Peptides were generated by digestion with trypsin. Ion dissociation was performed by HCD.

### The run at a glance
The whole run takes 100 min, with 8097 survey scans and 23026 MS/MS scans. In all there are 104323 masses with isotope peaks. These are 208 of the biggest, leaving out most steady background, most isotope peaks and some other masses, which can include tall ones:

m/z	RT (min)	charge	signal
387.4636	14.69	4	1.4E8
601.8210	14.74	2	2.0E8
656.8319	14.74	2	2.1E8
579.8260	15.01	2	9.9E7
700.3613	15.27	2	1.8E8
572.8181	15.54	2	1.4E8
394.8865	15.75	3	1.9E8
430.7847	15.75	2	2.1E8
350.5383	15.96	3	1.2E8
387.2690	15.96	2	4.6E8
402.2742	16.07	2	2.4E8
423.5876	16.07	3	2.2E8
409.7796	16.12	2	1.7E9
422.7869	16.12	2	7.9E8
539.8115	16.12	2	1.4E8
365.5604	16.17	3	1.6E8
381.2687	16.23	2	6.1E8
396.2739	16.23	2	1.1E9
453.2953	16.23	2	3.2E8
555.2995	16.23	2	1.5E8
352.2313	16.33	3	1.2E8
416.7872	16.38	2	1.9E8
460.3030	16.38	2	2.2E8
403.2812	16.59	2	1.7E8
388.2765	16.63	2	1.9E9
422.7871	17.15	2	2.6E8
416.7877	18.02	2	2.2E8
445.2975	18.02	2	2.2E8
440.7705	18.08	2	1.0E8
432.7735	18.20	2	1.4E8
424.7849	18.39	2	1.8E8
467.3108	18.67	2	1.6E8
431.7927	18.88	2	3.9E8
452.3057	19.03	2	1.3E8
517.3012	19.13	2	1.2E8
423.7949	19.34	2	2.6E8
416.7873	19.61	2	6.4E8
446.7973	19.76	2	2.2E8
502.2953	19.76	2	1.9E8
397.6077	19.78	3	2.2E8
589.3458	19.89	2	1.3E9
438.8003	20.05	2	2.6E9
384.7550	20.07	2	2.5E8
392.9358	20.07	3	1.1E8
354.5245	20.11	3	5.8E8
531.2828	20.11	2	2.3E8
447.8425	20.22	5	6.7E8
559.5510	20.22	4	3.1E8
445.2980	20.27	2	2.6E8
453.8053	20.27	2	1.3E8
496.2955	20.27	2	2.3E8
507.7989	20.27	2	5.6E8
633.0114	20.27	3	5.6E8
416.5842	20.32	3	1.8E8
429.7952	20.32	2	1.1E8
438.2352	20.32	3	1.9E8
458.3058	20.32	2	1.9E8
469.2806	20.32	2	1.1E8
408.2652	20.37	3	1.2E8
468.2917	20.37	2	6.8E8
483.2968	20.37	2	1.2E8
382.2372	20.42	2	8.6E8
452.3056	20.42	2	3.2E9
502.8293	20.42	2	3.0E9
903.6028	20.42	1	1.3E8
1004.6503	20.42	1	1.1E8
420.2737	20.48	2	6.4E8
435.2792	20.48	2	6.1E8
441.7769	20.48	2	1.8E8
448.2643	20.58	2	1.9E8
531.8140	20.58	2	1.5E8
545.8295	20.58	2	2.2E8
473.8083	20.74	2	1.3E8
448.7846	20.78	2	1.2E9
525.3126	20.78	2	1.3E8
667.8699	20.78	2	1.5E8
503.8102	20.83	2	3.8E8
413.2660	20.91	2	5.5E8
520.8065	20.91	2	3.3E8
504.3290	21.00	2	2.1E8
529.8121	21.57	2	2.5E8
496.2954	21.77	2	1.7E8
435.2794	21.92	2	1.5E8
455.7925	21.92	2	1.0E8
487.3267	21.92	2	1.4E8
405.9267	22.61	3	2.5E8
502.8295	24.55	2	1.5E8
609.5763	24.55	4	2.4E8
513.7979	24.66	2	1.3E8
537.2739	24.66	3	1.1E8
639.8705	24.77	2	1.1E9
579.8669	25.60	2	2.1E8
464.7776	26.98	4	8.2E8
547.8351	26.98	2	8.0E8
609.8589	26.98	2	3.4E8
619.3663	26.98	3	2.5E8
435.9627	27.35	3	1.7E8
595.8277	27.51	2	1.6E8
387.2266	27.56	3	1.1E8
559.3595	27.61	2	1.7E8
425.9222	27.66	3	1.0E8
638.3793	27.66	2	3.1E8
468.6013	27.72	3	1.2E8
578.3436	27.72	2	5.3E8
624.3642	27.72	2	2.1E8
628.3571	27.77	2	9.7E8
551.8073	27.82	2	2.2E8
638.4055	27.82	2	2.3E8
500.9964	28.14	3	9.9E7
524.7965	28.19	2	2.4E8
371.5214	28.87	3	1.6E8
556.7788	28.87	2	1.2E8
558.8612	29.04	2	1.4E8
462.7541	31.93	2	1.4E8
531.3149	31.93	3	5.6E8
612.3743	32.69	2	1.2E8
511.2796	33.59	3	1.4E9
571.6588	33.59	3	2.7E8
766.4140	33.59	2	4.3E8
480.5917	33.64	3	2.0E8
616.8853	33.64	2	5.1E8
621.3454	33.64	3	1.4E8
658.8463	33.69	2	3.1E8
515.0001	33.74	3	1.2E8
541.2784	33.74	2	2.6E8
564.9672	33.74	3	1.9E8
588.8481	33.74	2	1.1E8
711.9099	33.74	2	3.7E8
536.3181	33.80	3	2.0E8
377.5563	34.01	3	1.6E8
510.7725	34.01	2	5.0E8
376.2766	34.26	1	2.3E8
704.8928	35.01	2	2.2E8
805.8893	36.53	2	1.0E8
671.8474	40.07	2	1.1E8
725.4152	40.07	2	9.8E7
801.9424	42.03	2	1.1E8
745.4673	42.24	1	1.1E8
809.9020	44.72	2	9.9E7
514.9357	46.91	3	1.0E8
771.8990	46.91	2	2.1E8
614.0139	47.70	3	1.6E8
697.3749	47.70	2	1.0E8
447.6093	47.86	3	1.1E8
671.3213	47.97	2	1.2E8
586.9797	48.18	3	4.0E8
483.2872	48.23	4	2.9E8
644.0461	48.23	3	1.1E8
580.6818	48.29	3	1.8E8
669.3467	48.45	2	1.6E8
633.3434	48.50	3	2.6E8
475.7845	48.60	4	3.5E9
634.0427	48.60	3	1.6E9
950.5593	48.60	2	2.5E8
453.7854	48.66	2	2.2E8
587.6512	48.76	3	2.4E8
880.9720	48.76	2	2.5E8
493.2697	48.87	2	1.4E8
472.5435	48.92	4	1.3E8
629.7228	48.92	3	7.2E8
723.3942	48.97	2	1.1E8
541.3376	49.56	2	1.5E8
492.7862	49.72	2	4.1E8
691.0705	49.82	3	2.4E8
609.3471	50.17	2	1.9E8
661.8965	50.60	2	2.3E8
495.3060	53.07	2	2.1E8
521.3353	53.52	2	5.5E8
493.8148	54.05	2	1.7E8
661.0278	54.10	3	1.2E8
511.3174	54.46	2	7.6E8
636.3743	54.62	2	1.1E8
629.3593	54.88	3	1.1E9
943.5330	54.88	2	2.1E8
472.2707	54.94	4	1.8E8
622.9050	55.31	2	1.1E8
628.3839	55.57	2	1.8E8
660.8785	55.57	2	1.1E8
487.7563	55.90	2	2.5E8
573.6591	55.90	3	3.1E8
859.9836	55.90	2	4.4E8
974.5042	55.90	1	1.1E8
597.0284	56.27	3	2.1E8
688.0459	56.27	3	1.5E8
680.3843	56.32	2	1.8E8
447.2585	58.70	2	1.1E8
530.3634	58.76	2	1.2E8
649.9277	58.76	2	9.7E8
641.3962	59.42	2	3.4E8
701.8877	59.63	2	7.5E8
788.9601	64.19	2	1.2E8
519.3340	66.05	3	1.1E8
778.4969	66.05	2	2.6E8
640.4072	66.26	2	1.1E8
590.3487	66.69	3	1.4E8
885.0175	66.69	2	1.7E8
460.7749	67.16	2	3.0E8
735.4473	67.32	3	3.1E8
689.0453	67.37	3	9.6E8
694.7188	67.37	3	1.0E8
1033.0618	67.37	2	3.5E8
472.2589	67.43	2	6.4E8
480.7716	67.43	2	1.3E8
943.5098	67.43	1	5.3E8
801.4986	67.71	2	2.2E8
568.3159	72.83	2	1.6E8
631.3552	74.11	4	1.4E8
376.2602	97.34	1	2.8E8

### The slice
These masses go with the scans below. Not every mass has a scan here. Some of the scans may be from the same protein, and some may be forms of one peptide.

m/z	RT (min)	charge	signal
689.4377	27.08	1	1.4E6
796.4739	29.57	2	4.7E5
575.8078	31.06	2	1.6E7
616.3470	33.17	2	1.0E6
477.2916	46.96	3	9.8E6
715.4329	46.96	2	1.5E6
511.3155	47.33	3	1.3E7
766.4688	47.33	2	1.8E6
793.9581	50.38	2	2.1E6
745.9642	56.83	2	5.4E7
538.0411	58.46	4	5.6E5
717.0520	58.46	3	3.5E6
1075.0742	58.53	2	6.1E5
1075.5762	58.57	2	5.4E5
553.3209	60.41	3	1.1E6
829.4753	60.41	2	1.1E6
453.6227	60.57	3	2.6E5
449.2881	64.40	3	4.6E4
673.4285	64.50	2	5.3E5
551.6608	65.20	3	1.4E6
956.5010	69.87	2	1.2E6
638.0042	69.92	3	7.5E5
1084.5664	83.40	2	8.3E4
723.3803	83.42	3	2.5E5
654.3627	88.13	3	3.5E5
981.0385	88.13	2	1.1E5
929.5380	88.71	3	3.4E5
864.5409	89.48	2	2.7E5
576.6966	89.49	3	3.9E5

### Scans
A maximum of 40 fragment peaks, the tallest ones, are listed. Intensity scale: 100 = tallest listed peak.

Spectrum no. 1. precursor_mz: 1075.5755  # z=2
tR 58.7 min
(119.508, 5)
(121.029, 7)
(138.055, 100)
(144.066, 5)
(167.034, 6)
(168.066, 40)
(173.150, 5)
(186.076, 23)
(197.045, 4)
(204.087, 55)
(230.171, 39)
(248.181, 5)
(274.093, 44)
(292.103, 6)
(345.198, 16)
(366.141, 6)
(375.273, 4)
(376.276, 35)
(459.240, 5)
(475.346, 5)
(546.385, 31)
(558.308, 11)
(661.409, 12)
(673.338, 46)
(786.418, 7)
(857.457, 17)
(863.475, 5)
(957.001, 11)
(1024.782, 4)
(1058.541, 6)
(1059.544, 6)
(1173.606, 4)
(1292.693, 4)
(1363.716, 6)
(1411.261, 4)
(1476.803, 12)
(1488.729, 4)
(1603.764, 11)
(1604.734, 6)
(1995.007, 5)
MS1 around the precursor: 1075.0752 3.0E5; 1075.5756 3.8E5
Assignments:
376.276 y1
475.346 y2
546.385 y3
661.409 y4
863.475 y6
1292.693 y10
1363.716 y11
1476.803 y12
345.198 b1
459.240 b3
558.308 b4
673.338 b5
786.418 b6
857.457 b7
1059.544 b9
1173.606 b10
1488.729 b13
1603.764 b14
230.171 cleaved tag
Leading candidate: [TMT6plex]-DGGVDIATTNLSDDAVK[TMT6plex] picked at isotope +1
Reliability: confident
Close rivals: n/a

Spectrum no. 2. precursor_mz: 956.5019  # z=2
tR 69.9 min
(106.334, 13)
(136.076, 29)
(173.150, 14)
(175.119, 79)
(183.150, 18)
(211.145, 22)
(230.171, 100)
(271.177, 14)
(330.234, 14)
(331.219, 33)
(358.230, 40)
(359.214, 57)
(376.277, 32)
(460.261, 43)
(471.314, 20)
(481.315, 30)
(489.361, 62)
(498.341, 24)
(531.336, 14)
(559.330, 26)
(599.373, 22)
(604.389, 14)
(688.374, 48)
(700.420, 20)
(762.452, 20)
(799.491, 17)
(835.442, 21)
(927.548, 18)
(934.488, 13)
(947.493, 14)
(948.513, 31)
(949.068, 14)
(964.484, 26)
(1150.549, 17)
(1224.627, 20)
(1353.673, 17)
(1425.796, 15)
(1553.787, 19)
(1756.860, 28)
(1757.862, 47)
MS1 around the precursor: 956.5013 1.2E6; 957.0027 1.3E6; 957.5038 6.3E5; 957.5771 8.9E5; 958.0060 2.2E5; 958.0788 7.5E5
Assignments:
175.119 y1
498.341 y4
762.452 y6
948.513 y8
1224.627 y10
1353.673 y11
1553.787 y13
359.214 b1
460.261 b2
559.330 b3
688.374 b4
835.442 b5
964.484 b6
1150.549 b8
271.177 y2-NH3
481.315 y4-NH3
331.219 a1
531.336 a3
947.493 p-H2O^2+
183.150 internal PL-CO
211.145 internal PL
136.076 immonium Y
230.171 cleaved tag
Leading candidate: [TMT6plex]-ETVEFEGETYPLIR
Reliability: confident
Close rivals: n/a

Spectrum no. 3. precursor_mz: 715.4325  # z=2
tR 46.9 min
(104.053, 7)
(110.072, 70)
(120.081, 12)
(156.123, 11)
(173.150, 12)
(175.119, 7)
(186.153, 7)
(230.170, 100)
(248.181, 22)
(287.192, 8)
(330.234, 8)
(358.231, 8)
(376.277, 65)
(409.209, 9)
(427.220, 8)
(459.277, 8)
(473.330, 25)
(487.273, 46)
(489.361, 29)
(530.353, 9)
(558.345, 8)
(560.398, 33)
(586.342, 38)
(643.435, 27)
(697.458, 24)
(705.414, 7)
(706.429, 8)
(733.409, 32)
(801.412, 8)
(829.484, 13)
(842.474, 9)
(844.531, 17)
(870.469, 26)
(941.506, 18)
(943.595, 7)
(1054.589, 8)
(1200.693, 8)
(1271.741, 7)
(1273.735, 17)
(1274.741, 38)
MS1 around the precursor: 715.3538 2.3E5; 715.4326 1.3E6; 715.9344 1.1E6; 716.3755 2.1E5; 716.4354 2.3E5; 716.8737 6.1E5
Assignments:
376.277 y1
489.361 y2
560.398 y3
697.458 y4
844.531 y5
943.595 y6
287.192 b1
358.231 b2
487.273 b3
586.342 b4
733.409 b5
870.469 b6
941.506 b7
1054.589 b8
330.234 a2
459.277 a3
558.345 a4
705.414 a5
842.474 a6
706.429 p-H2O^2+
110.072 immonium H
120.081 immonium F
230.170 cleaved tag
Leading candidate: [TMT6plex]-GAEVFHALK[TMT6plex]
Reliability: confident
Close rivals: n/a

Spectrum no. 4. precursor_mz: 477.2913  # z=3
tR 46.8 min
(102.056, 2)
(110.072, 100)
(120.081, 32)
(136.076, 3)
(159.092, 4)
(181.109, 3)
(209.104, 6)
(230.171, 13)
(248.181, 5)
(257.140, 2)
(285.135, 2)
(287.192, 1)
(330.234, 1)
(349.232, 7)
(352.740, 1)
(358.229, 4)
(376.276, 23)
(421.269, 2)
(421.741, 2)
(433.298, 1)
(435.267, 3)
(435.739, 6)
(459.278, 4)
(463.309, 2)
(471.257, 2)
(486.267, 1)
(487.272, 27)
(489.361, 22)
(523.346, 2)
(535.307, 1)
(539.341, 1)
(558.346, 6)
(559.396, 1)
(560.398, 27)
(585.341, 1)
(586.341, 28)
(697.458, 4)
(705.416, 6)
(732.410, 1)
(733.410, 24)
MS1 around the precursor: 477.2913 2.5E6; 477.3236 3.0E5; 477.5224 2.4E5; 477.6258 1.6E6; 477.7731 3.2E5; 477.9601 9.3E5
Same neutral mass as scan 3, in a different charge state and at about the same time. Recurring here: that scan's b2, b3, b4, b5, y1, y2, y3 and y4.
Assignments:
376.276 y1
489.361 y2
560.398 y3
697.458 y4
349.232 y4^2+
287.192 b1
358.229 b2
487.272 b3
586.341 b4
733.410 b5
435.739 b6^2+
471.257 b7^2+
330.234 a2
459.278 a3
558.346 a4
705.416 a5
181.109 internal HA-CO
209.104 internal HA
257.140 internal FH-CO
285.135 internal FH
102.056 immonium E
110.072 immonium H
120.081 immonium F
230.171 cleaved tag
Leading candidate: [TMT6plex]-GAEVFHALK[TMT6plex]
Reliability: confident
Close rivals: n/a

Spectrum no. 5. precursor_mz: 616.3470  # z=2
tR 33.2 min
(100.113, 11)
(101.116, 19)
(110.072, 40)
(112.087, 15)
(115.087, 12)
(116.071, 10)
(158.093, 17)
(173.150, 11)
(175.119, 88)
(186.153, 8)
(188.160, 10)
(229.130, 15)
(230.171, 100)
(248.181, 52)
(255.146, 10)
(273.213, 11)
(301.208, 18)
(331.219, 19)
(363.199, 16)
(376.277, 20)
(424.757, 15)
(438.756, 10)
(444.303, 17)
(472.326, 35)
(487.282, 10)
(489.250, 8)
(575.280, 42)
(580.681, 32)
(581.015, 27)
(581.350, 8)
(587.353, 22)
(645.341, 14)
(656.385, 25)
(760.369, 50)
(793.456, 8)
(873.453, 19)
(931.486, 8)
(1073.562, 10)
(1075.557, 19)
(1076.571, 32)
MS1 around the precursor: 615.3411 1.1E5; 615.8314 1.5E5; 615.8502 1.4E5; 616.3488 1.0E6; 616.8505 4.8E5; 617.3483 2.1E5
Assignments:
175.119 y1
472.326 y4
587.353 y5
931.486 y8
301.208 b1
645.341 b4
760.369 b5
873.453 b6
158.093 y1-NH3
229.130 y2-NH3
273.213 a1
112.087 immonium R-NH3
230.171 cleaved tag
Leading candidate: [TMT6plex]-ATQDDIIAR
Reliability: confident
Close rivals: n/a

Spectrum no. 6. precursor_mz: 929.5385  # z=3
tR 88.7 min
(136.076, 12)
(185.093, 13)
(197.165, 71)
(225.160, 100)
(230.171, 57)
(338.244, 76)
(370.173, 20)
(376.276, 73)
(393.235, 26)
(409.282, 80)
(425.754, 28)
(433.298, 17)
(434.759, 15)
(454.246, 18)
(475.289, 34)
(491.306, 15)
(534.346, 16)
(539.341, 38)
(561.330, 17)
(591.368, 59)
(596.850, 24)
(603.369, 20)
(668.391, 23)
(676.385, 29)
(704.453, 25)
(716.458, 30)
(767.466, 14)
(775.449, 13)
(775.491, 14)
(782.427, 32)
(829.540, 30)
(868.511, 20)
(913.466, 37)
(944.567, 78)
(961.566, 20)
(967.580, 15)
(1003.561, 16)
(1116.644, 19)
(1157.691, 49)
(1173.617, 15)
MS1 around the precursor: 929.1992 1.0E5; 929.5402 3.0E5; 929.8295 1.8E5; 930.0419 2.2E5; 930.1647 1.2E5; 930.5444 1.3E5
Assignments:
376.276 y1
491.306 y2
676.385 y4
775.449 y5
1003.561 y7
1116.644 y8
668.391 b4
767.466 b5
868.511 b6
967.580 b7
230.171 cleaved tag
Leading candidate: [TMT6plex]-NLPNVTVATATTASVLDIVNADK[TMT6plex] picked at isotope +1
Reliability: fairly confident
Close rivals: n/a

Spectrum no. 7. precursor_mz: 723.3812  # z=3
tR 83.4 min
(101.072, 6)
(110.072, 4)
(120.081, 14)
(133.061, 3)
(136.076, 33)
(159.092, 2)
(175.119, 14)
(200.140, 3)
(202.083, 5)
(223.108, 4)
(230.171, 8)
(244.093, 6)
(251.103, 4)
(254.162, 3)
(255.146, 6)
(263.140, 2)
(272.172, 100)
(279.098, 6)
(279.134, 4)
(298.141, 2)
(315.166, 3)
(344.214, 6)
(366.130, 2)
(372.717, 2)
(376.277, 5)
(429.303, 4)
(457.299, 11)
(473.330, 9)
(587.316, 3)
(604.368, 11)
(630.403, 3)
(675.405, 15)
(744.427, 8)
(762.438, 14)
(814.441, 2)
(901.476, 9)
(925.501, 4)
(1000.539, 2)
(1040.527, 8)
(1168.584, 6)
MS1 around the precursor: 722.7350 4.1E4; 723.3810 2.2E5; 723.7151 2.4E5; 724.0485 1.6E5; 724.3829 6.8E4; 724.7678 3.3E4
Assignments:
175.119 y1
272.172 y2
587.316 y5
814.441 y7
901.476 y8
1000.539 y9
344.214 b1
457.299 b2
604.368 b3
675.405 b4
762.438 b5
925.501 b6
1040.527 b7
1168.584 b8
254.162 y2-H2O
255.146 y2-NH3
744.427 b5-H2O
429.303 a2
202.083 internal SN
223.108 internal SY-CO
244.093 internal DQ
251.103 internal SY
279.098 internal YD
315.166 internal QVS
366.130 internal SYD
101.072 immonium Q
120.081 immonium F
136.076 immonium Y
230.171 cleaved tag
Leading candidate: [TMT6plex]-NIFASYDQVSNLISDPR
Reliability: confident
Close rivals: n/a

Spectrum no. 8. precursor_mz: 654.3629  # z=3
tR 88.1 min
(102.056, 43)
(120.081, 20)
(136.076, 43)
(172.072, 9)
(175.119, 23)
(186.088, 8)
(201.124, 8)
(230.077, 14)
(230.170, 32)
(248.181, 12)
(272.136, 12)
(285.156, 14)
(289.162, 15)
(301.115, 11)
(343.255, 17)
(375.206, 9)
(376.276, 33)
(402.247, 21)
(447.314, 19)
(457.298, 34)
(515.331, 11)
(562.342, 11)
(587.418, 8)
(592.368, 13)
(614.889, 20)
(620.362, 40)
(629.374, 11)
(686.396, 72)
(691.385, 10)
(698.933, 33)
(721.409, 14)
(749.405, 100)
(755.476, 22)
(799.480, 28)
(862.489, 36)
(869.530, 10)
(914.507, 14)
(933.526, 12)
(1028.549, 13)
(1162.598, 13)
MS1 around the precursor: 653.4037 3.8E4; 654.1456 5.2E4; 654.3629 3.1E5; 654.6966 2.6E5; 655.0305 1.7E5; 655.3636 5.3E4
Assignments:
175.119 y1
289.162 y2
402.247 y3
515.331 y4
629.374 y5
686.396 y6
799.480 y7
914.507 y8
1028.549 y9
343.255 b1
457.298 b2
620.362 b3
749.405 b4
862.489 b5
933.526 b6
1162.598 b8
272.136 y2-NH3
592.368 a3
721.409 a4
172.072 internal GN
186.088 internal AN
230.077 internal ND
285.156 internal LGN
301.115 internal AND
102.056 immonium E
136.076 immonium Y
230.170 cleaved tag
Leading candidate: [TMT6plex]-INYELANDLGNLLNR
Reliability: confident
Close rivals: n/a

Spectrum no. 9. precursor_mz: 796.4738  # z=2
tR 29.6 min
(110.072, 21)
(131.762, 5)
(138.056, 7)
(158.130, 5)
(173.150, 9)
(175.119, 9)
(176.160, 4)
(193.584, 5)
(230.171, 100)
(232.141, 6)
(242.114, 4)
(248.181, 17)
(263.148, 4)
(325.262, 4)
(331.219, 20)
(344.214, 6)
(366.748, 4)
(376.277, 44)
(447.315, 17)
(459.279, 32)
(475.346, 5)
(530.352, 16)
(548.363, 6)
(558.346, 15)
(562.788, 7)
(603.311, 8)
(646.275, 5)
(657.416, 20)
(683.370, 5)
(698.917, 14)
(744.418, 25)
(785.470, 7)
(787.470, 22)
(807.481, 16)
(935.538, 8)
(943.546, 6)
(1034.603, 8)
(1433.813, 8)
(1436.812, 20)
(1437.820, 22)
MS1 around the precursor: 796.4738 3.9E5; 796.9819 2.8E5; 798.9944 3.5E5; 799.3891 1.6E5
Assignments:
376.277 y1
447.315 y2
548.363 y3
807.481 y6
935.538 y7
1034.603 y8
331.219 b1
459.279 b2
558.346 b3
657.416 b4
785.470 b5
943.546 b7
530.352 a3
787.470 p-H2O^2+
230.171 cleaved tag
Leading candidate: [TMT6plex]-TQVVQGTTTAK[TMT6plex]
Reliability: confident
Close rivals: n/a

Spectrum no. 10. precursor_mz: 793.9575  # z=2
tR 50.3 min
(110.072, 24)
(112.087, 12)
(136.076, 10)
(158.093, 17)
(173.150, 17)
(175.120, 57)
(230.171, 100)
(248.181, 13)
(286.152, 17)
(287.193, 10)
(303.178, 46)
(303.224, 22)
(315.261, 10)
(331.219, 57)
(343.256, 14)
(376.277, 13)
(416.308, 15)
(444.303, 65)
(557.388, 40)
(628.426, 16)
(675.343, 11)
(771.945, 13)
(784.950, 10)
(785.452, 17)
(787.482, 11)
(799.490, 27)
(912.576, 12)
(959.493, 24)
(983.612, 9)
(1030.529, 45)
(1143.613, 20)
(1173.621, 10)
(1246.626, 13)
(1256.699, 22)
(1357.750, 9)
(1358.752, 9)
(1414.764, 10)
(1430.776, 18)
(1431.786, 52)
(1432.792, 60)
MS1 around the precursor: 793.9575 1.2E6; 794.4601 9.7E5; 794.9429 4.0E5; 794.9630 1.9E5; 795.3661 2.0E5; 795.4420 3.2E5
Assignments:
175.120 y1
303.178 y3
675.343 y7
959.493 y10
1030.529 y11
1143.613 y12
1256.699 y13
331.219 b1
444.303 b2
557.388 b3
628.426 b4
799.490 b6
912.576 b7
983.612 b8
158.093 y1-NH3
286.152 y3-NH3
303.224 a1
416.308 a2
784.950 p-H2O^2+
785.452 p-NH3^2+
112.087 immonium R-NH3
230.171 cleaved tag
Leading candidate: [TMT6plex]-TLIAGNIATAEGAR
Reliability: confident
Close rivals: n/a
Probable second peptide in the scan: [TMT6plex]-LTTLEEQEIQR, 2+, precursor 794.94. Ions: b5 787.482, b8 1173.621, y10 1246.626, b10 1414.764

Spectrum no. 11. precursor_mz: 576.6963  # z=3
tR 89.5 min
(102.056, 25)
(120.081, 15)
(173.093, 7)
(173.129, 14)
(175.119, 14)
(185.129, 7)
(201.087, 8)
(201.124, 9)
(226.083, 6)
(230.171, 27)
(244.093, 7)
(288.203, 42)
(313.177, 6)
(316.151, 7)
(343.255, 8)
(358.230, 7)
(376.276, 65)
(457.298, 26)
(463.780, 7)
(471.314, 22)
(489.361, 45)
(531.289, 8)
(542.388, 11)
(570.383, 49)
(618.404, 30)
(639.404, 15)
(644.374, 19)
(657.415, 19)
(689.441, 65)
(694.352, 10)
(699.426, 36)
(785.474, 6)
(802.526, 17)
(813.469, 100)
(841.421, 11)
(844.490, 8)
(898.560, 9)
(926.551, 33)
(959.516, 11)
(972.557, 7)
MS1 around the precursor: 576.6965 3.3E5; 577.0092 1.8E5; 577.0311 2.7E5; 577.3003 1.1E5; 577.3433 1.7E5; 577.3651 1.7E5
Assignments:
376.276 y1
489.361 y2
618.404 y3
689.441 y4
802.526 y5
343.255 b1
457.298 b2
570.383 b3
699.426 b4
813.469 b5
926.551 b6
542.388 a3
785.474 a5
898.560 a6
173.093 internal AE-CO
185.129 internal IA
201.087 internal AE
226.083 internal EN-H2O
244.093 internal EN
102.056 immonium E
230.171 cleaved tag
Leading candidate: [TMT6plex]-LNIENIIAEIK[TMT6plex]
Reliability: confident
Close rivals: n/a

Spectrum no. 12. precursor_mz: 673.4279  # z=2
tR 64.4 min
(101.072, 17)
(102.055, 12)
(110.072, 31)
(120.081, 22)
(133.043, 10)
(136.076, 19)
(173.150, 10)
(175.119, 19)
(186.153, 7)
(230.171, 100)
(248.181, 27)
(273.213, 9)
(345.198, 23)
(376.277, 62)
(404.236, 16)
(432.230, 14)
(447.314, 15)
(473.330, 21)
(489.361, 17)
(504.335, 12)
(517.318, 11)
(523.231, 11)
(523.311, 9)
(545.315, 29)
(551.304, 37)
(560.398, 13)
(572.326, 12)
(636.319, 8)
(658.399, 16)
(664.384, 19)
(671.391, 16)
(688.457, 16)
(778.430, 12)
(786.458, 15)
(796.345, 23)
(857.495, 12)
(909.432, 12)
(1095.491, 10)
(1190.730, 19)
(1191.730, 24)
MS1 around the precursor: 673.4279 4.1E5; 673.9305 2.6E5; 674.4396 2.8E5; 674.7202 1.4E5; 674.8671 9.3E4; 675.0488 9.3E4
Assignments:
376.277 y1
489.361 y2
560.398 y3
688.457 y4
345.198 b1
432.230 b2
545.315 b3
658.399 b4
786.458 b5
857.495 b6
404.236 a2
517.318 a3
101.072 immonium Q
230.171 cleaved tag
Leading candidate: [TMT6plex]-DSLIQALK[TMT6plex]
Reliability: confident
Close rivals: n/a

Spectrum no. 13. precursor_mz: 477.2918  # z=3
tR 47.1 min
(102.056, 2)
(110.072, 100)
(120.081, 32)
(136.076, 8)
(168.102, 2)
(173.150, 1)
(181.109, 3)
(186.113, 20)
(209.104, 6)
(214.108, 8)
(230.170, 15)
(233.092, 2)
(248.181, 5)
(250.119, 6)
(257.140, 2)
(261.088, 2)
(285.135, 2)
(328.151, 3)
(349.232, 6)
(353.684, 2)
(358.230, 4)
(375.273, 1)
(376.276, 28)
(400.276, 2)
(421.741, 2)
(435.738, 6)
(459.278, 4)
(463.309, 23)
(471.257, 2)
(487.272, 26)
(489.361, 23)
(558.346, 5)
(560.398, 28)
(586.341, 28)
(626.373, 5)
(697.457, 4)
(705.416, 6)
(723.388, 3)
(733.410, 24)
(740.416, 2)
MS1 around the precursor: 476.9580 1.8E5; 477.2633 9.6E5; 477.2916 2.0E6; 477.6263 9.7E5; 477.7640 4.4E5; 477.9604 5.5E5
Same precursor as scan 4 and at about the same time. Shared peaks include scan 4's b5, b6^2+, b7^2+, y1, y2, y3, y4 and y4^2+.
Assignments:
376.276 y1
489.361 y2
560.398 y3
697.457 y4
349.232 y4^2+
358.230 b2
487.272 b3
586.341 b4
733.410 b5
435.738 b6^2+
471.257 b7^2+
459.278 a3
558.346 a4
705.416 a5
181.109 internal HA-CO
209.104 internal HA
257.140 internal FH-CO
285.135 internal FH
102.056 immonium E
110.072 immonium H
120.081 immonium F
230.170 cleaved tag
Leading candidate: [TMT6plex]-GAEVFHALK[TMT6plex]
Reliability: confident
Close rivals: n/a

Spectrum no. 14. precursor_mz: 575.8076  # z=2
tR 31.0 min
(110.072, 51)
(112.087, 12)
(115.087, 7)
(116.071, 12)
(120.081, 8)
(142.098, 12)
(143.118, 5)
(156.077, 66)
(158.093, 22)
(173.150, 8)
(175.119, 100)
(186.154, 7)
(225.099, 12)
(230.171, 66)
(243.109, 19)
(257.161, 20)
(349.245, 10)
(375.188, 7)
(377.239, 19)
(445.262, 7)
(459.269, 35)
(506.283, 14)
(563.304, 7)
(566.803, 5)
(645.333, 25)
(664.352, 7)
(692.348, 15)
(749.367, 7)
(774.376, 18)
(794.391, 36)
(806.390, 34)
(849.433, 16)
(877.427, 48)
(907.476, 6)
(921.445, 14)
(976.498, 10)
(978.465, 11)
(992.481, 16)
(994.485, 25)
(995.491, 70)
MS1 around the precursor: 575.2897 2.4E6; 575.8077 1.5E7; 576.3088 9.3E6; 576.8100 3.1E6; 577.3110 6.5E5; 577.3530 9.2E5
Assignments:
175.119 y1
459.269 y5
645.333 y7
774.376 y8
377.239 b1
506.283 b2
563.304 b3
692.348 b4
749.367 b5
806.390 b6
877.427 b7
976.498 b8
158.093 y1-NH3
257.161 y2-NH3
349.245 a1
664.352 a4
849.433 a7
566.803 p-H2O^2+
112.087 immonium R-NH3
120.081 immonium F
230.171 cleaved tag
Leading candidate: [TMT6plex]-FEGEGGAVR
Reliability: confident
Close rivals: n/a

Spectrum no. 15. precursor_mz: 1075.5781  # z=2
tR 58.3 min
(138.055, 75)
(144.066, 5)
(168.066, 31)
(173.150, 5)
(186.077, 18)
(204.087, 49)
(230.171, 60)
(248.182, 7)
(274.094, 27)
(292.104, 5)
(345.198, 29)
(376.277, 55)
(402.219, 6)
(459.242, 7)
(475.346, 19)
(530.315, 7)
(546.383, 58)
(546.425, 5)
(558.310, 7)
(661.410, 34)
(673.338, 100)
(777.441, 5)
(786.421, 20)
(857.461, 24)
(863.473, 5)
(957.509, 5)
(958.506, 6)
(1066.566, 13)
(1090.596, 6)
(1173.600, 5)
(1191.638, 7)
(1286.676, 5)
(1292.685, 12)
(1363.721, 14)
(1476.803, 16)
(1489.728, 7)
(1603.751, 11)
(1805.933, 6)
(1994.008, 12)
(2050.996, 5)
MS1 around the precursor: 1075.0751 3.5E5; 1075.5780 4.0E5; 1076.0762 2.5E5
Assignments:
376.277 y1
475.346 y2
546.383 y3
661.410 y4
863.473 y6
1090.596 y8
1191.638 y9
1292.685 y10
1363.721 y11
1476.803 y12
345.198 b1
402.219 b2
459.242 b3
558.310 b4
673.338 b5
786.421 b6
857.461 b7
958.506 b8
1173.600 b10
1286.676 b11
530.315 a4
1066.566 p-NH3^2+
230.171 cleaved tag
Leading candidate: [TMT6plex]-DGGVDIATTNLSDDAVK[TMT6plex] picked at isotope +1
Reliability: confident
Close rivals: n/a

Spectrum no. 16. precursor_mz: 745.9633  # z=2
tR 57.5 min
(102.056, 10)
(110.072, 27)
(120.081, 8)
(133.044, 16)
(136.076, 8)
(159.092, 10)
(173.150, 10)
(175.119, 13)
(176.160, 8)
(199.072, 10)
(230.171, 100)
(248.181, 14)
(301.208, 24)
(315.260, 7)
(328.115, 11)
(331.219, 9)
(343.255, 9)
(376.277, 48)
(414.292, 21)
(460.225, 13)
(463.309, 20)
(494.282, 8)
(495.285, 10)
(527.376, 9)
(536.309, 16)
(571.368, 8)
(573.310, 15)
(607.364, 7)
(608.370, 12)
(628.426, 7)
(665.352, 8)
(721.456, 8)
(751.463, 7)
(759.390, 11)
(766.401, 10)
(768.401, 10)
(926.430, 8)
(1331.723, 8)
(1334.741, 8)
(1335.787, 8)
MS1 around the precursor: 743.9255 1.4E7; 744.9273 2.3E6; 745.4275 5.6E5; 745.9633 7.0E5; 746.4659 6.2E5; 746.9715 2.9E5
Assignments:
376.277 y1
463.309 y2
301.208 b1
414.292 b2
527.376 b3
628.426 b4
230.171 cleaved tag
Leading candidate: [TMT6plex]-AIITLTADSK[TMT6plex]
Reliability: confident
Close rivals: n/a

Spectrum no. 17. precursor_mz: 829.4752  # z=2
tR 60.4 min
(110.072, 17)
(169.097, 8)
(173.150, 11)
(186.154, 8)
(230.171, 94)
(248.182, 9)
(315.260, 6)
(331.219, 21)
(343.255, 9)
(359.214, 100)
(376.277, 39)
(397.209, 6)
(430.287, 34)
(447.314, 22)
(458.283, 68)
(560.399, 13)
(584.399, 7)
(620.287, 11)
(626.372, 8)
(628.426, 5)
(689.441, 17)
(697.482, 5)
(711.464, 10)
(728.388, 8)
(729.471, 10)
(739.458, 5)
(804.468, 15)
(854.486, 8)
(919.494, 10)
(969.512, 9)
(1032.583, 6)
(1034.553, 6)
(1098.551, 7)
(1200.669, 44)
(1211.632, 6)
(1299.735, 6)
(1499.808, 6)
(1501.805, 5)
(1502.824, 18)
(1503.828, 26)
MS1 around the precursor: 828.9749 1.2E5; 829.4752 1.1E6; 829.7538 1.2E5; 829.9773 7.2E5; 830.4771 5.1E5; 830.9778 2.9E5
Assignments:
376.277 y1
447.314 y2
560.399 y3
689.441 y4
804.468 y5
919.494 y6
1032.583 y7
1200.669 y9
1299.735 y10
359.214 b1
458.283 b2
626.372 b4
739.458 b5
854.486 b6
969.512 b7
1098.551 b8
1211.632 b9
331.219 a1
430.287 a2
711.464 a5
169.097 internal PA
397.209 internal PALD
230.171 cleaved tag
Leading candidate: [TMT6plex]-EVPALDDELAK[TMT6plex]
Reliability: confident
Close rivals: n/a

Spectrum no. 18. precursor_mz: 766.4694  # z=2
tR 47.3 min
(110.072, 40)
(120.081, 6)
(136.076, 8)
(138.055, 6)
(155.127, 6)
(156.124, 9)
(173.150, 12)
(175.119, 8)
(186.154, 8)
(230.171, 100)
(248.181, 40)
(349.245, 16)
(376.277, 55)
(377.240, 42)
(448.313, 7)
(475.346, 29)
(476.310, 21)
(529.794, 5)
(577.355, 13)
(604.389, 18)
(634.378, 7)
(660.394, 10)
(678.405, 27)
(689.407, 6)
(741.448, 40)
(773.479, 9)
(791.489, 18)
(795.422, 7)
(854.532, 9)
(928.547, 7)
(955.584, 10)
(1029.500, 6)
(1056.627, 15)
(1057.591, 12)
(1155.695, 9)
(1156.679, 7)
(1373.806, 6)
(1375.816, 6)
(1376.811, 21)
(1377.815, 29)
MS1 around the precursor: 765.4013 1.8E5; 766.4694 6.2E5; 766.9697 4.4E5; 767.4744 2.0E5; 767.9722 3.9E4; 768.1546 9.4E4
Assignments:
376.277 y1
475.346 y2
604.389 y3
741.448 y4
854.532 y5
955.584 y6
1056.627 y7
1155.695 y8
377.240 b1
476.310 b2
577.355 b3
678.405 b4
791.489 b5
928.547 b6
1057.591 b7
660.394 b4-H2O
773.479 b5-H2O
349.245 a1
448.313 a2
110.072 immonium H
120.081 immonium F
230.171 cleaved tag
Leading candidate: [TMT6plex]-FVTTIHEVK[TMT6plex]
Reliability: confident
Close rivals: n/a

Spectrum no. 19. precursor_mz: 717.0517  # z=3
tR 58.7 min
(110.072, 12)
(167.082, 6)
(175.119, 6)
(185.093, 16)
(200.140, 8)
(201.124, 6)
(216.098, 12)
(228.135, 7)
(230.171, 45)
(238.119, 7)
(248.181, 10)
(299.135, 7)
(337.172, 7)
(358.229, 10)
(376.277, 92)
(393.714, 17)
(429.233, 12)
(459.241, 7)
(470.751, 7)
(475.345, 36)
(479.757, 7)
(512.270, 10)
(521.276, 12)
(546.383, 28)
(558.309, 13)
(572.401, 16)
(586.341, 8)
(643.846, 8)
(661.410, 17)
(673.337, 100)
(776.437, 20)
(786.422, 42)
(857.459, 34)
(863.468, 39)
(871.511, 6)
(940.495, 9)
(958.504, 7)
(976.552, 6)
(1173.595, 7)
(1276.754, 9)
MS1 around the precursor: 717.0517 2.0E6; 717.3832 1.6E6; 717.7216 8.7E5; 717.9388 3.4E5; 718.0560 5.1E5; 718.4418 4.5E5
Assignments:
376.277 y1
475.345 y2
546.383 y3
661.410 y4
776.437 y5
863.468 y6
976.552 y7
459.241 b3
558.309 b4
673.337 b5
786.422 b6
857.459 b7
958.504 b8
1173.595 b10
940.495 b8-H2O
200.140 internal NL-CO
201.124 internal LS
216.098 internal TN
228.135 internal NL
230.171 cleaved tag
Leading candidate: [TMT6plex]-DGGVDIATTNLSDDAVK[TMT6plex]
Reliability: confident
Close rivals: n/a

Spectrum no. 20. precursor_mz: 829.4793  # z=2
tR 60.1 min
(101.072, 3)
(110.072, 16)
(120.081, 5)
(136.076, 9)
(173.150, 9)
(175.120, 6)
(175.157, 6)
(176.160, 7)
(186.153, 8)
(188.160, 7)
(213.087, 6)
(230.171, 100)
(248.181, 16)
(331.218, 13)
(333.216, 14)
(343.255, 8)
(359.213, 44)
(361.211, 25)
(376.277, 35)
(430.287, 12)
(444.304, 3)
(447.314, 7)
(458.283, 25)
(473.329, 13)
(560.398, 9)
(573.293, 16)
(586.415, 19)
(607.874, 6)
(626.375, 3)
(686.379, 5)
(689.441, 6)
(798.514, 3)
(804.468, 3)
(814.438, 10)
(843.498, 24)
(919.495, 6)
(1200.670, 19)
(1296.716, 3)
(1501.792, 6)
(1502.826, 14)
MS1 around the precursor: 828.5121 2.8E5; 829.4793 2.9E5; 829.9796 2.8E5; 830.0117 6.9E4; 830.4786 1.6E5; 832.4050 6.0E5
The same precursor as scan 17 and at about the same time. Shared peaks include that scan's b4, y1, y2, y3, y4, y5, y6 and y9.
Assignments:
376.277 y1
447.314 y2
560.398 y3
689.441 y4
804.468 y5
919.495 y6
1200.670 y9
359.213 b1
458.283 b2
626.375 b4
331.218 a1
430.287 a2
230.171 cleaved tag
Leading candidate: [TMT6plex]-EVPALDDELAK[TMT6plex]
Reliability: confident
Close rivals: n/a

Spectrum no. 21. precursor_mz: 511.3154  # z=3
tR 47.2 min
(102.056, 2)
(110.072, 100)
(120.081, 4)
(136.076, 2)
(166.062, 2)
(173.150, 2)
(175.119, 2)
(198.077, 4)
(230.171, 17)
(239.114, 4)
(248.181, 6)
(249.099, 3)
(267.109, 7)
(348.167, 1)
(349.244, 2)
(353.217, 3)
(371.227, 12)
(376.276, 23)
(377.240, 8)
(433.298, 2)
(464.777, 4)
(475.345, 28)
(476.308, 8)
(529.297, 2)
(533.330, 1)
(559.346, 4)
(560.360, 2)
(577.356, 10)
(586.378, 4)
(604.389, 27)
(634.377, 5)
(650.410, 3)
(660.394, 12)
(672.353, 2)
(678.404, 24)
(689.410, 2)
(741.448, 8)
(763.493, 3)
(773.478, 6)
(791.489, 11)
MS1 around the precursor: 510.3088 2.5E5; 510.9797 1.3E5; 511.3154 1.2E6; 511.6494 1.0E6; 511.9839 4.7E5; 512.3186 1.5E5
The same neutral mass as scan 18, in a different charge state and at about the same time. Recurring here: that scan's b2, b3, b4, b5, y1, y2, y3 and y4.
Assignments:
376.276 y1
475.345 y2
604.389 y3
741.448 y4
371.227 y4^2+
377.240 b1
476.308 b2
577.356 b3
678.404 b4
791.489 b5
464.777 b6^2+
529.297 b7^2+
586.378 y3-H2O
559.346 b3-H2O
660.394 b4-H2O
773.478 b5-H2O
349.244 a1
650.410 a4
763.493 a5
239.114 internal HE-CO
249.099 internal HE-H2O
267.109 internal HE
102.056 immonium E
110.072 immonium H
120.081 immonium F
230.171 cleaved tag
Leading candidate: [TMT6plex]-FVTTIHEVK[TMT6plex]
Reliability: confident
Close rivals: n/a

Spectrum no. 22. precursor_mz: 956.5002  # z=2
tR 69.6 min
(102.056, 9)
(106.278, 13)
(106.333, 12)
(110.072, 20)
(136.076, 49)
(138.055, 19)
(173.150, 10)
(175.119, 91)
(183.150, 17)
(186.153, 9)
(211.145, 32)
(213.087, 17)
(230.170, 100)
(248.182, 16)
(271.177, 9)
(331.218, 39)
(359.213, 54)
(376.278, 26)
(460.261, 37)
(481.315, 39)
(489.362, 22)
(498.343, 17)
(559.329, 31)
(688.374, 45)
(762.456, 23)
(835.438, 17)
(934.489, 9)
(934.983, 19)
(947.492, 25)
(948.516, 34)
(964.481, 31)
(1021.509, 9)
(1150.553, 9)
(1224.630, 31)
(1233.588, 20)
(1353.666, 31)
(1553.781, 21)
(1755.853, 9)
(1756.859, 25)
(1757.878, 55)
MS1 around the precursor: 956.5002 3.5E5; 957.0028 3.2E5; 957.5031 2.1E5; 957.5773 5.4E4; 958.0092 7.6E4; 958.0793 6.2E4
Same precursor as scan 2 and at about the same time. Shared peaks include that scan's b8, y1, y4, y6, y8, y10, y11 and y13.
Assignments:
175.119 y1
498.343 y4
762.456 y6
948.516 y8
1224.630 y10
1353.666 y11
1553.781 y13
359.213 b1
460.261 b2
559.329 b3
688.374 b4
835.438 b5
964.481 b6
1021.509 b7
1150.553 b8
271.177 y2-NH3
481.315 y4-NH3
1233.588 b9-H2O
331.218 a1
947.492 p-H2O^2+
183.150 internal PL-CO
211.145 internal PL
102.056 immonium E
136.076 immonium Y
230.170 cleaved tag
Leading candidate: [TMT6plex]-ETVEFEGETYPLIR
Reliability: confident
Close rivals: n/a

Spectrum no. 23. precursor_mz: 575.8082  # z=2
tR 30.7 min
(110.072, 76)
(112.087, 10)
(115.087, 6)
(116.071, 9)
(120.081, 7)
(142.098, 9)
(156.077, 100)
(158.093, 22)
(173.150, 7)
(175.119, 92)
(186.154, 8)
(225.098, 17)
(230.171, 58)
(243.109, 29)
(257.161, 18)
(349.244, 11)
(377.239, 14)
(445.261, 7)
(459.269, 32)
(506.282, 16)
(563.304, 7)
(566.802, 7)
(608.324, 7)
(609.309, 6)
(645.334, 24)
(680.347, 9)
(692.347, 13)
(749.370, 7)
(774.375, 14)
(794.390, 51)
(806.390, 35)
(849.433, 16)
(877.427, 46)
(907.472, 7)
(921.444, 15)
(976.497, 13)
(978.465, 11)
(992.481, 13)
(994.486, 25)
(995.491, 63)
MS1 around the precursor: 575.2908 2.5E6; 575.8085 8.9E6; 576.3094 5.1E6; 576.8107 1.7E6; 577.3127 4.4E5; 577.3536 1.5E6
Same precursor as scan 14 and at about the same time. Recurring here: scan 14's b5, b6, b7, b8, y1, y5, y7 and y8.
Assignments:
175.119 y1
459.269 y5
645.334 y7
774.375 y8
377.239 b1
506.282 b2
563.304 b3
692.347 b4
749.370 b5
806.390 b6
877.427 b7
976.497 b8
158.093 y1-NH3
257.161 y2-NH3
349.244 a1
849.433 a7
566.802 p-H2O^2+
112.087 immonium R-NH3
120.081 immonium F
230.171 cleaved tag
Leading candidate: [TMT6plex]-FEGEGGAVR
Reliability: confident
Close rivals: n/a

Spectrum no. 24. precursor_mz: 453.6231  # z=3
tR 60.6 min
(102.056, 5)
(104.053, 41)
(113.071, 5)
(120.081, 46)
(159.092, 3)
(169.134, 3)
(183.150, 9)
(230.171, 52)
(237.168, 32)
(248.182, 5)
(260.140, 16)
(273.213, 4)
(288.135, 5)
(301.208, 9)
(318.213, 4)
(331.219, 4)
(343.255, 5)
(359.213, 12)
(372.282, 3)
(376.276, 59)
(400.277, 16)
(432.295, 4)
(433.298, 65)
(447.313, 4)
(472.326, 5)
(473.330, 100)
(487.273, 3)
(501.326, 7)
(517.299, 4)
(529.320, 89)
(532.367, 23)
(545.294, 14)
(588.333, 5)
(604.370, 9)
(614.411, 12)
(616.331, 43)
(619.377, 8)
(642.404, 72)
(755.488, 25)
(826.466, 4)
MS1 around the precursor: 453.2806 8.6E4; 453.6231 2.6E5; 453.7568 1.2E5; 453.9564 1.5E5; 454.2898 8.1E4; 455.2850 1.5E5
Assignments:
376.276 y1
473.330 y2
237.168 y2^2+
604.370 y3
301.208 b1
400.277 b2
529.320 b3
642.404 b4
755.488 b5
273.213 a1
372.282 a2
501.326 a3
614.411 a4
102.056 immonium E
104.053 immonium M
230.171 cleaved tag
Leading candidate: [TMT6plex]-AVEIIMPK[TMT6plex]
Reliability: fairly confident
Close rivals: n/a

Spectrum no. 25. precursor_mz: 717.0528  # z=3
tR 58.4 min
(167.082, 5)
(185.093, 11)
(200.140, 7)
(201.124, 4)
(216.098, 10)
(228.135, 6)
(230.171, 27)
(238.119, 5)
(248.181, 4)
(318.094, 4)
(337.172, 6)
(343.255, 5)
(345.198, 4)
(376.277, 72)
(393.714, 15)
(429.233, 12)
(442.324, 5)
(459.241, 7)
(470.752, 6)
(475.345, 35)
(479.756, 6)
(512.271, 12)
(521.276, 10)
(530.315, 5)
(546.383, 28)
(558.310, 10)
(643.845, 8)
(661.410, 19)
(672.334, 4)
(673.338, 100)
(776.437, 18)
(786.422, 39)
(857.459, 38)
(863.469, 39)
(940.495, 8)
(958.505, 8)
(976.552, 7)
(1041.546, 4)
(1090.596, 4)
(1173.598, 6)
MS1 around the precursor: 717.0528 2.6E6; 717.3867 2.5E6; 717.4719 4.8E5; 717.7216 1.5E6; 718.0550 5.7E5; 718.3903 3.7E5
Same precursor as scan 19 and at about the same time. Recurring here: scan 19's b10, y1, y2, y3, y4, y5, y6 and y7.
Assignments:
376.277 y1
475.345 y2
546.383 y3
661.410 y4
776.437 y5
863.469 y6
976.552 y7
1090.596 y8
345.198 b1
459.241 b3
558.310 b4
673.338 b5
786.422 b6
857.459 b7
958.505 b8
1173.598 b10
940.495 b8-H2O
1041.546 b9-H2O
530.315 a4
200.140 internal NL-CO
201.124 internal LS
216.098 internal TN
228.135 internal NL
318.094 internal SDD
230.171 cleaved tag
Leading candidate: [TMT6plex]-DGGVDIATTNLSDDAVK[TMT6plex]
Reliability: confident
Close rivals: n/a

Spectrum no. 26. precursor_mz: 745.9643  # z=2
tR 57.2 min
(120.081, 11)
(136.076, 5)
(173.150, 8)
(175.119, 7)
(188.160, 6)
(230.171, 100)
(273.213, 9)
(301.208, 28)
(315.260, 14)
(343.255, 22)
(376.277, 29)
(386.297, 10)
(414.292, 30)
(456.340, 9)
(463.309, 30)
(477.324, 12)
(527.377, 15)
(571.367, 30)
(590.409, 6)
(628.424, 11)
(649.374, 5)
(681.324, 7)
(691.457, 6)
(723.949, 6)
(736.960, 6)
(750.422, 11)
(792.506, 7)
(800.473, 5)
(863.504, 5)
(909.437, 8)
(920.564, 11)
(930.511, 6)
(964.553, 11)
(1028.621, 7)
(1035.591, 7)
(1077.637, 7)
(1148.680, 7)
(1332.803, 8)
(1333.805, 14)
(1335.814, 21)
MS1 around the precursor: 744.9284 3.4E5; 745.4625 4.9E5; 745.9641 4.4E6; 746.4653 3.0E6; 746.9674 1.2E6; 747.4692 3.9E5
Same precursor as scan 16 and at about the same time. The peaks in common include that scan's b1, b2, b3, b4, y1 and y2.
Assignments:
376.277 y1
463.309 y2
649.374 y4
750.422 y5
863.504 y6
964.553 y7
1077.637 y8
301.208 b1
414.292 b2
527.377 b3
628.424 b4
1028.621 b8
273.213 a1
386.297 a2
736.960 p-H2O^2+
230.171 cleaved tag
Leading candidate: [TMT6plex]-AIITLTADSK[TMT6plex]
Reliability: confident
Close rivals: n/a
Probable second peptide in the scan: [TMT6plex]-LLDQTTLTK[TMT6plex], 2+, precursor 745.96. Ions: b2 456.340, y2 477.324, b3 571.367, y3 590.409, y4 691.457, y5 792.506, b5 800.473, y6 920.564, y7 1035.591, y8 1148.680

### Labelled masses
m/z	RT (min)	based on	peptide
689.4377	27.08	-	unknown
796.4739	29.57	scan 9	[TMT6plex]-TQVVQGTTTAK[TMT6plex]
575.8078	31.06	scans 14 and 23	[TMT6plex]-FEGEGGAVR
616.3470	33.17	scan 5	[TMT6plex]-ATQDDIIAR
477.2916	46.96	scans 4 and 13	[TMT6plex]-GAEVFHALK[TMT6plex]
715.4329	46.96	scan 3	[TMT6plex]-GAEVFHALK[TMT6plex]
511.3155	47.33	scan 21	[TMT6plex]-FVTTIHEVK[TMT6plex]
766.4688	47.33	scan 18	[TMT6plex]-FVTTIHEVK[TMT6plex]
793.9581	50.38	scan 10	[TMT6plex]-TLIAGNIATAEGAR
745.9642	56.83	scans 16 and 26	[TMT6plex]-AIITLTADSK[TMT6plex]
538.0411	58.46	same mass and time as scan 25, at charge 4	[TMT6plex]-DGGVDIATTNLSDDAVK[TMT6plex]
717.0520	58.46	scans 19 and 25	[TMT6plex]-DGGVDIATTNLSDDAVK[TMT6plex]
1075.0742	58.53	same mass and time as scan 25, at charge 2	[TMT6plex]-DGGVDIATTNLSDDAVK[TMT6plex]
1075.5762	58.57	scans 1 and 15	[TMT6plex]-DGGVDIATTNLSDDAVK[TMT6plex] picked at isotope +1
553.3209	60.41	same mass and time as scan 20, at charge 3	[TMT6plex]-EVPALDDELAK[TMT6plex]
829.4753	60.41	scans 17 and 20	[TMT6plex]-EVPALDDELAK[TMT6plex]
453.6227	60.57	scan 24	[TMT6plex]-AVEIIMPK[TMT6plex]
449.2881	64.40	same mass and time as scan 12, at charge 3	[TMT6plex]-DSLIQALK[TMT6plex]
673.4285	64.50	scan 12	[TMT6plex]-DSLIQALK[TMT6plex]
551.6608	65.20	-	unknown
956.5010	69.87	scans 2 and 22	[TMT6plex]-ETVEFEGETYPLIR
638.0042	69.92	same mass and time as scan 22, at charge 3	[TMT6plex]-ETVEFEGETYPLIR
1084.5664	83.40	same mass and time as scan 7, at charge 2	[TMT6plex]-NIFASYDQVSNLISDPR
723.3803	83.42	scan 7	[TMT6plex]-NIFASYDQVSNLISDPR
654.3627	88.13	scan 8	[TMT6plex]-INYELANDLGNLLNR
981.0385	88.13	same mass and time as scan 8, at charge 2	[TMT6plex]-INYELANDLGNLLNR
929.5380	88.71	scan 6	[TMT6plex]-NLPNVTVATATTASVLDIVNADK[TMT6plex] picked at isotope +1
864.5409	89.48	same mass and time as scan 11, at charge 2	[TMT6plex]-LNIENIIAEIK[TMT6plex]
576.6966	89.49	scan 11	[TMT6plex]-LNIENIIAEIK[TMT6plex]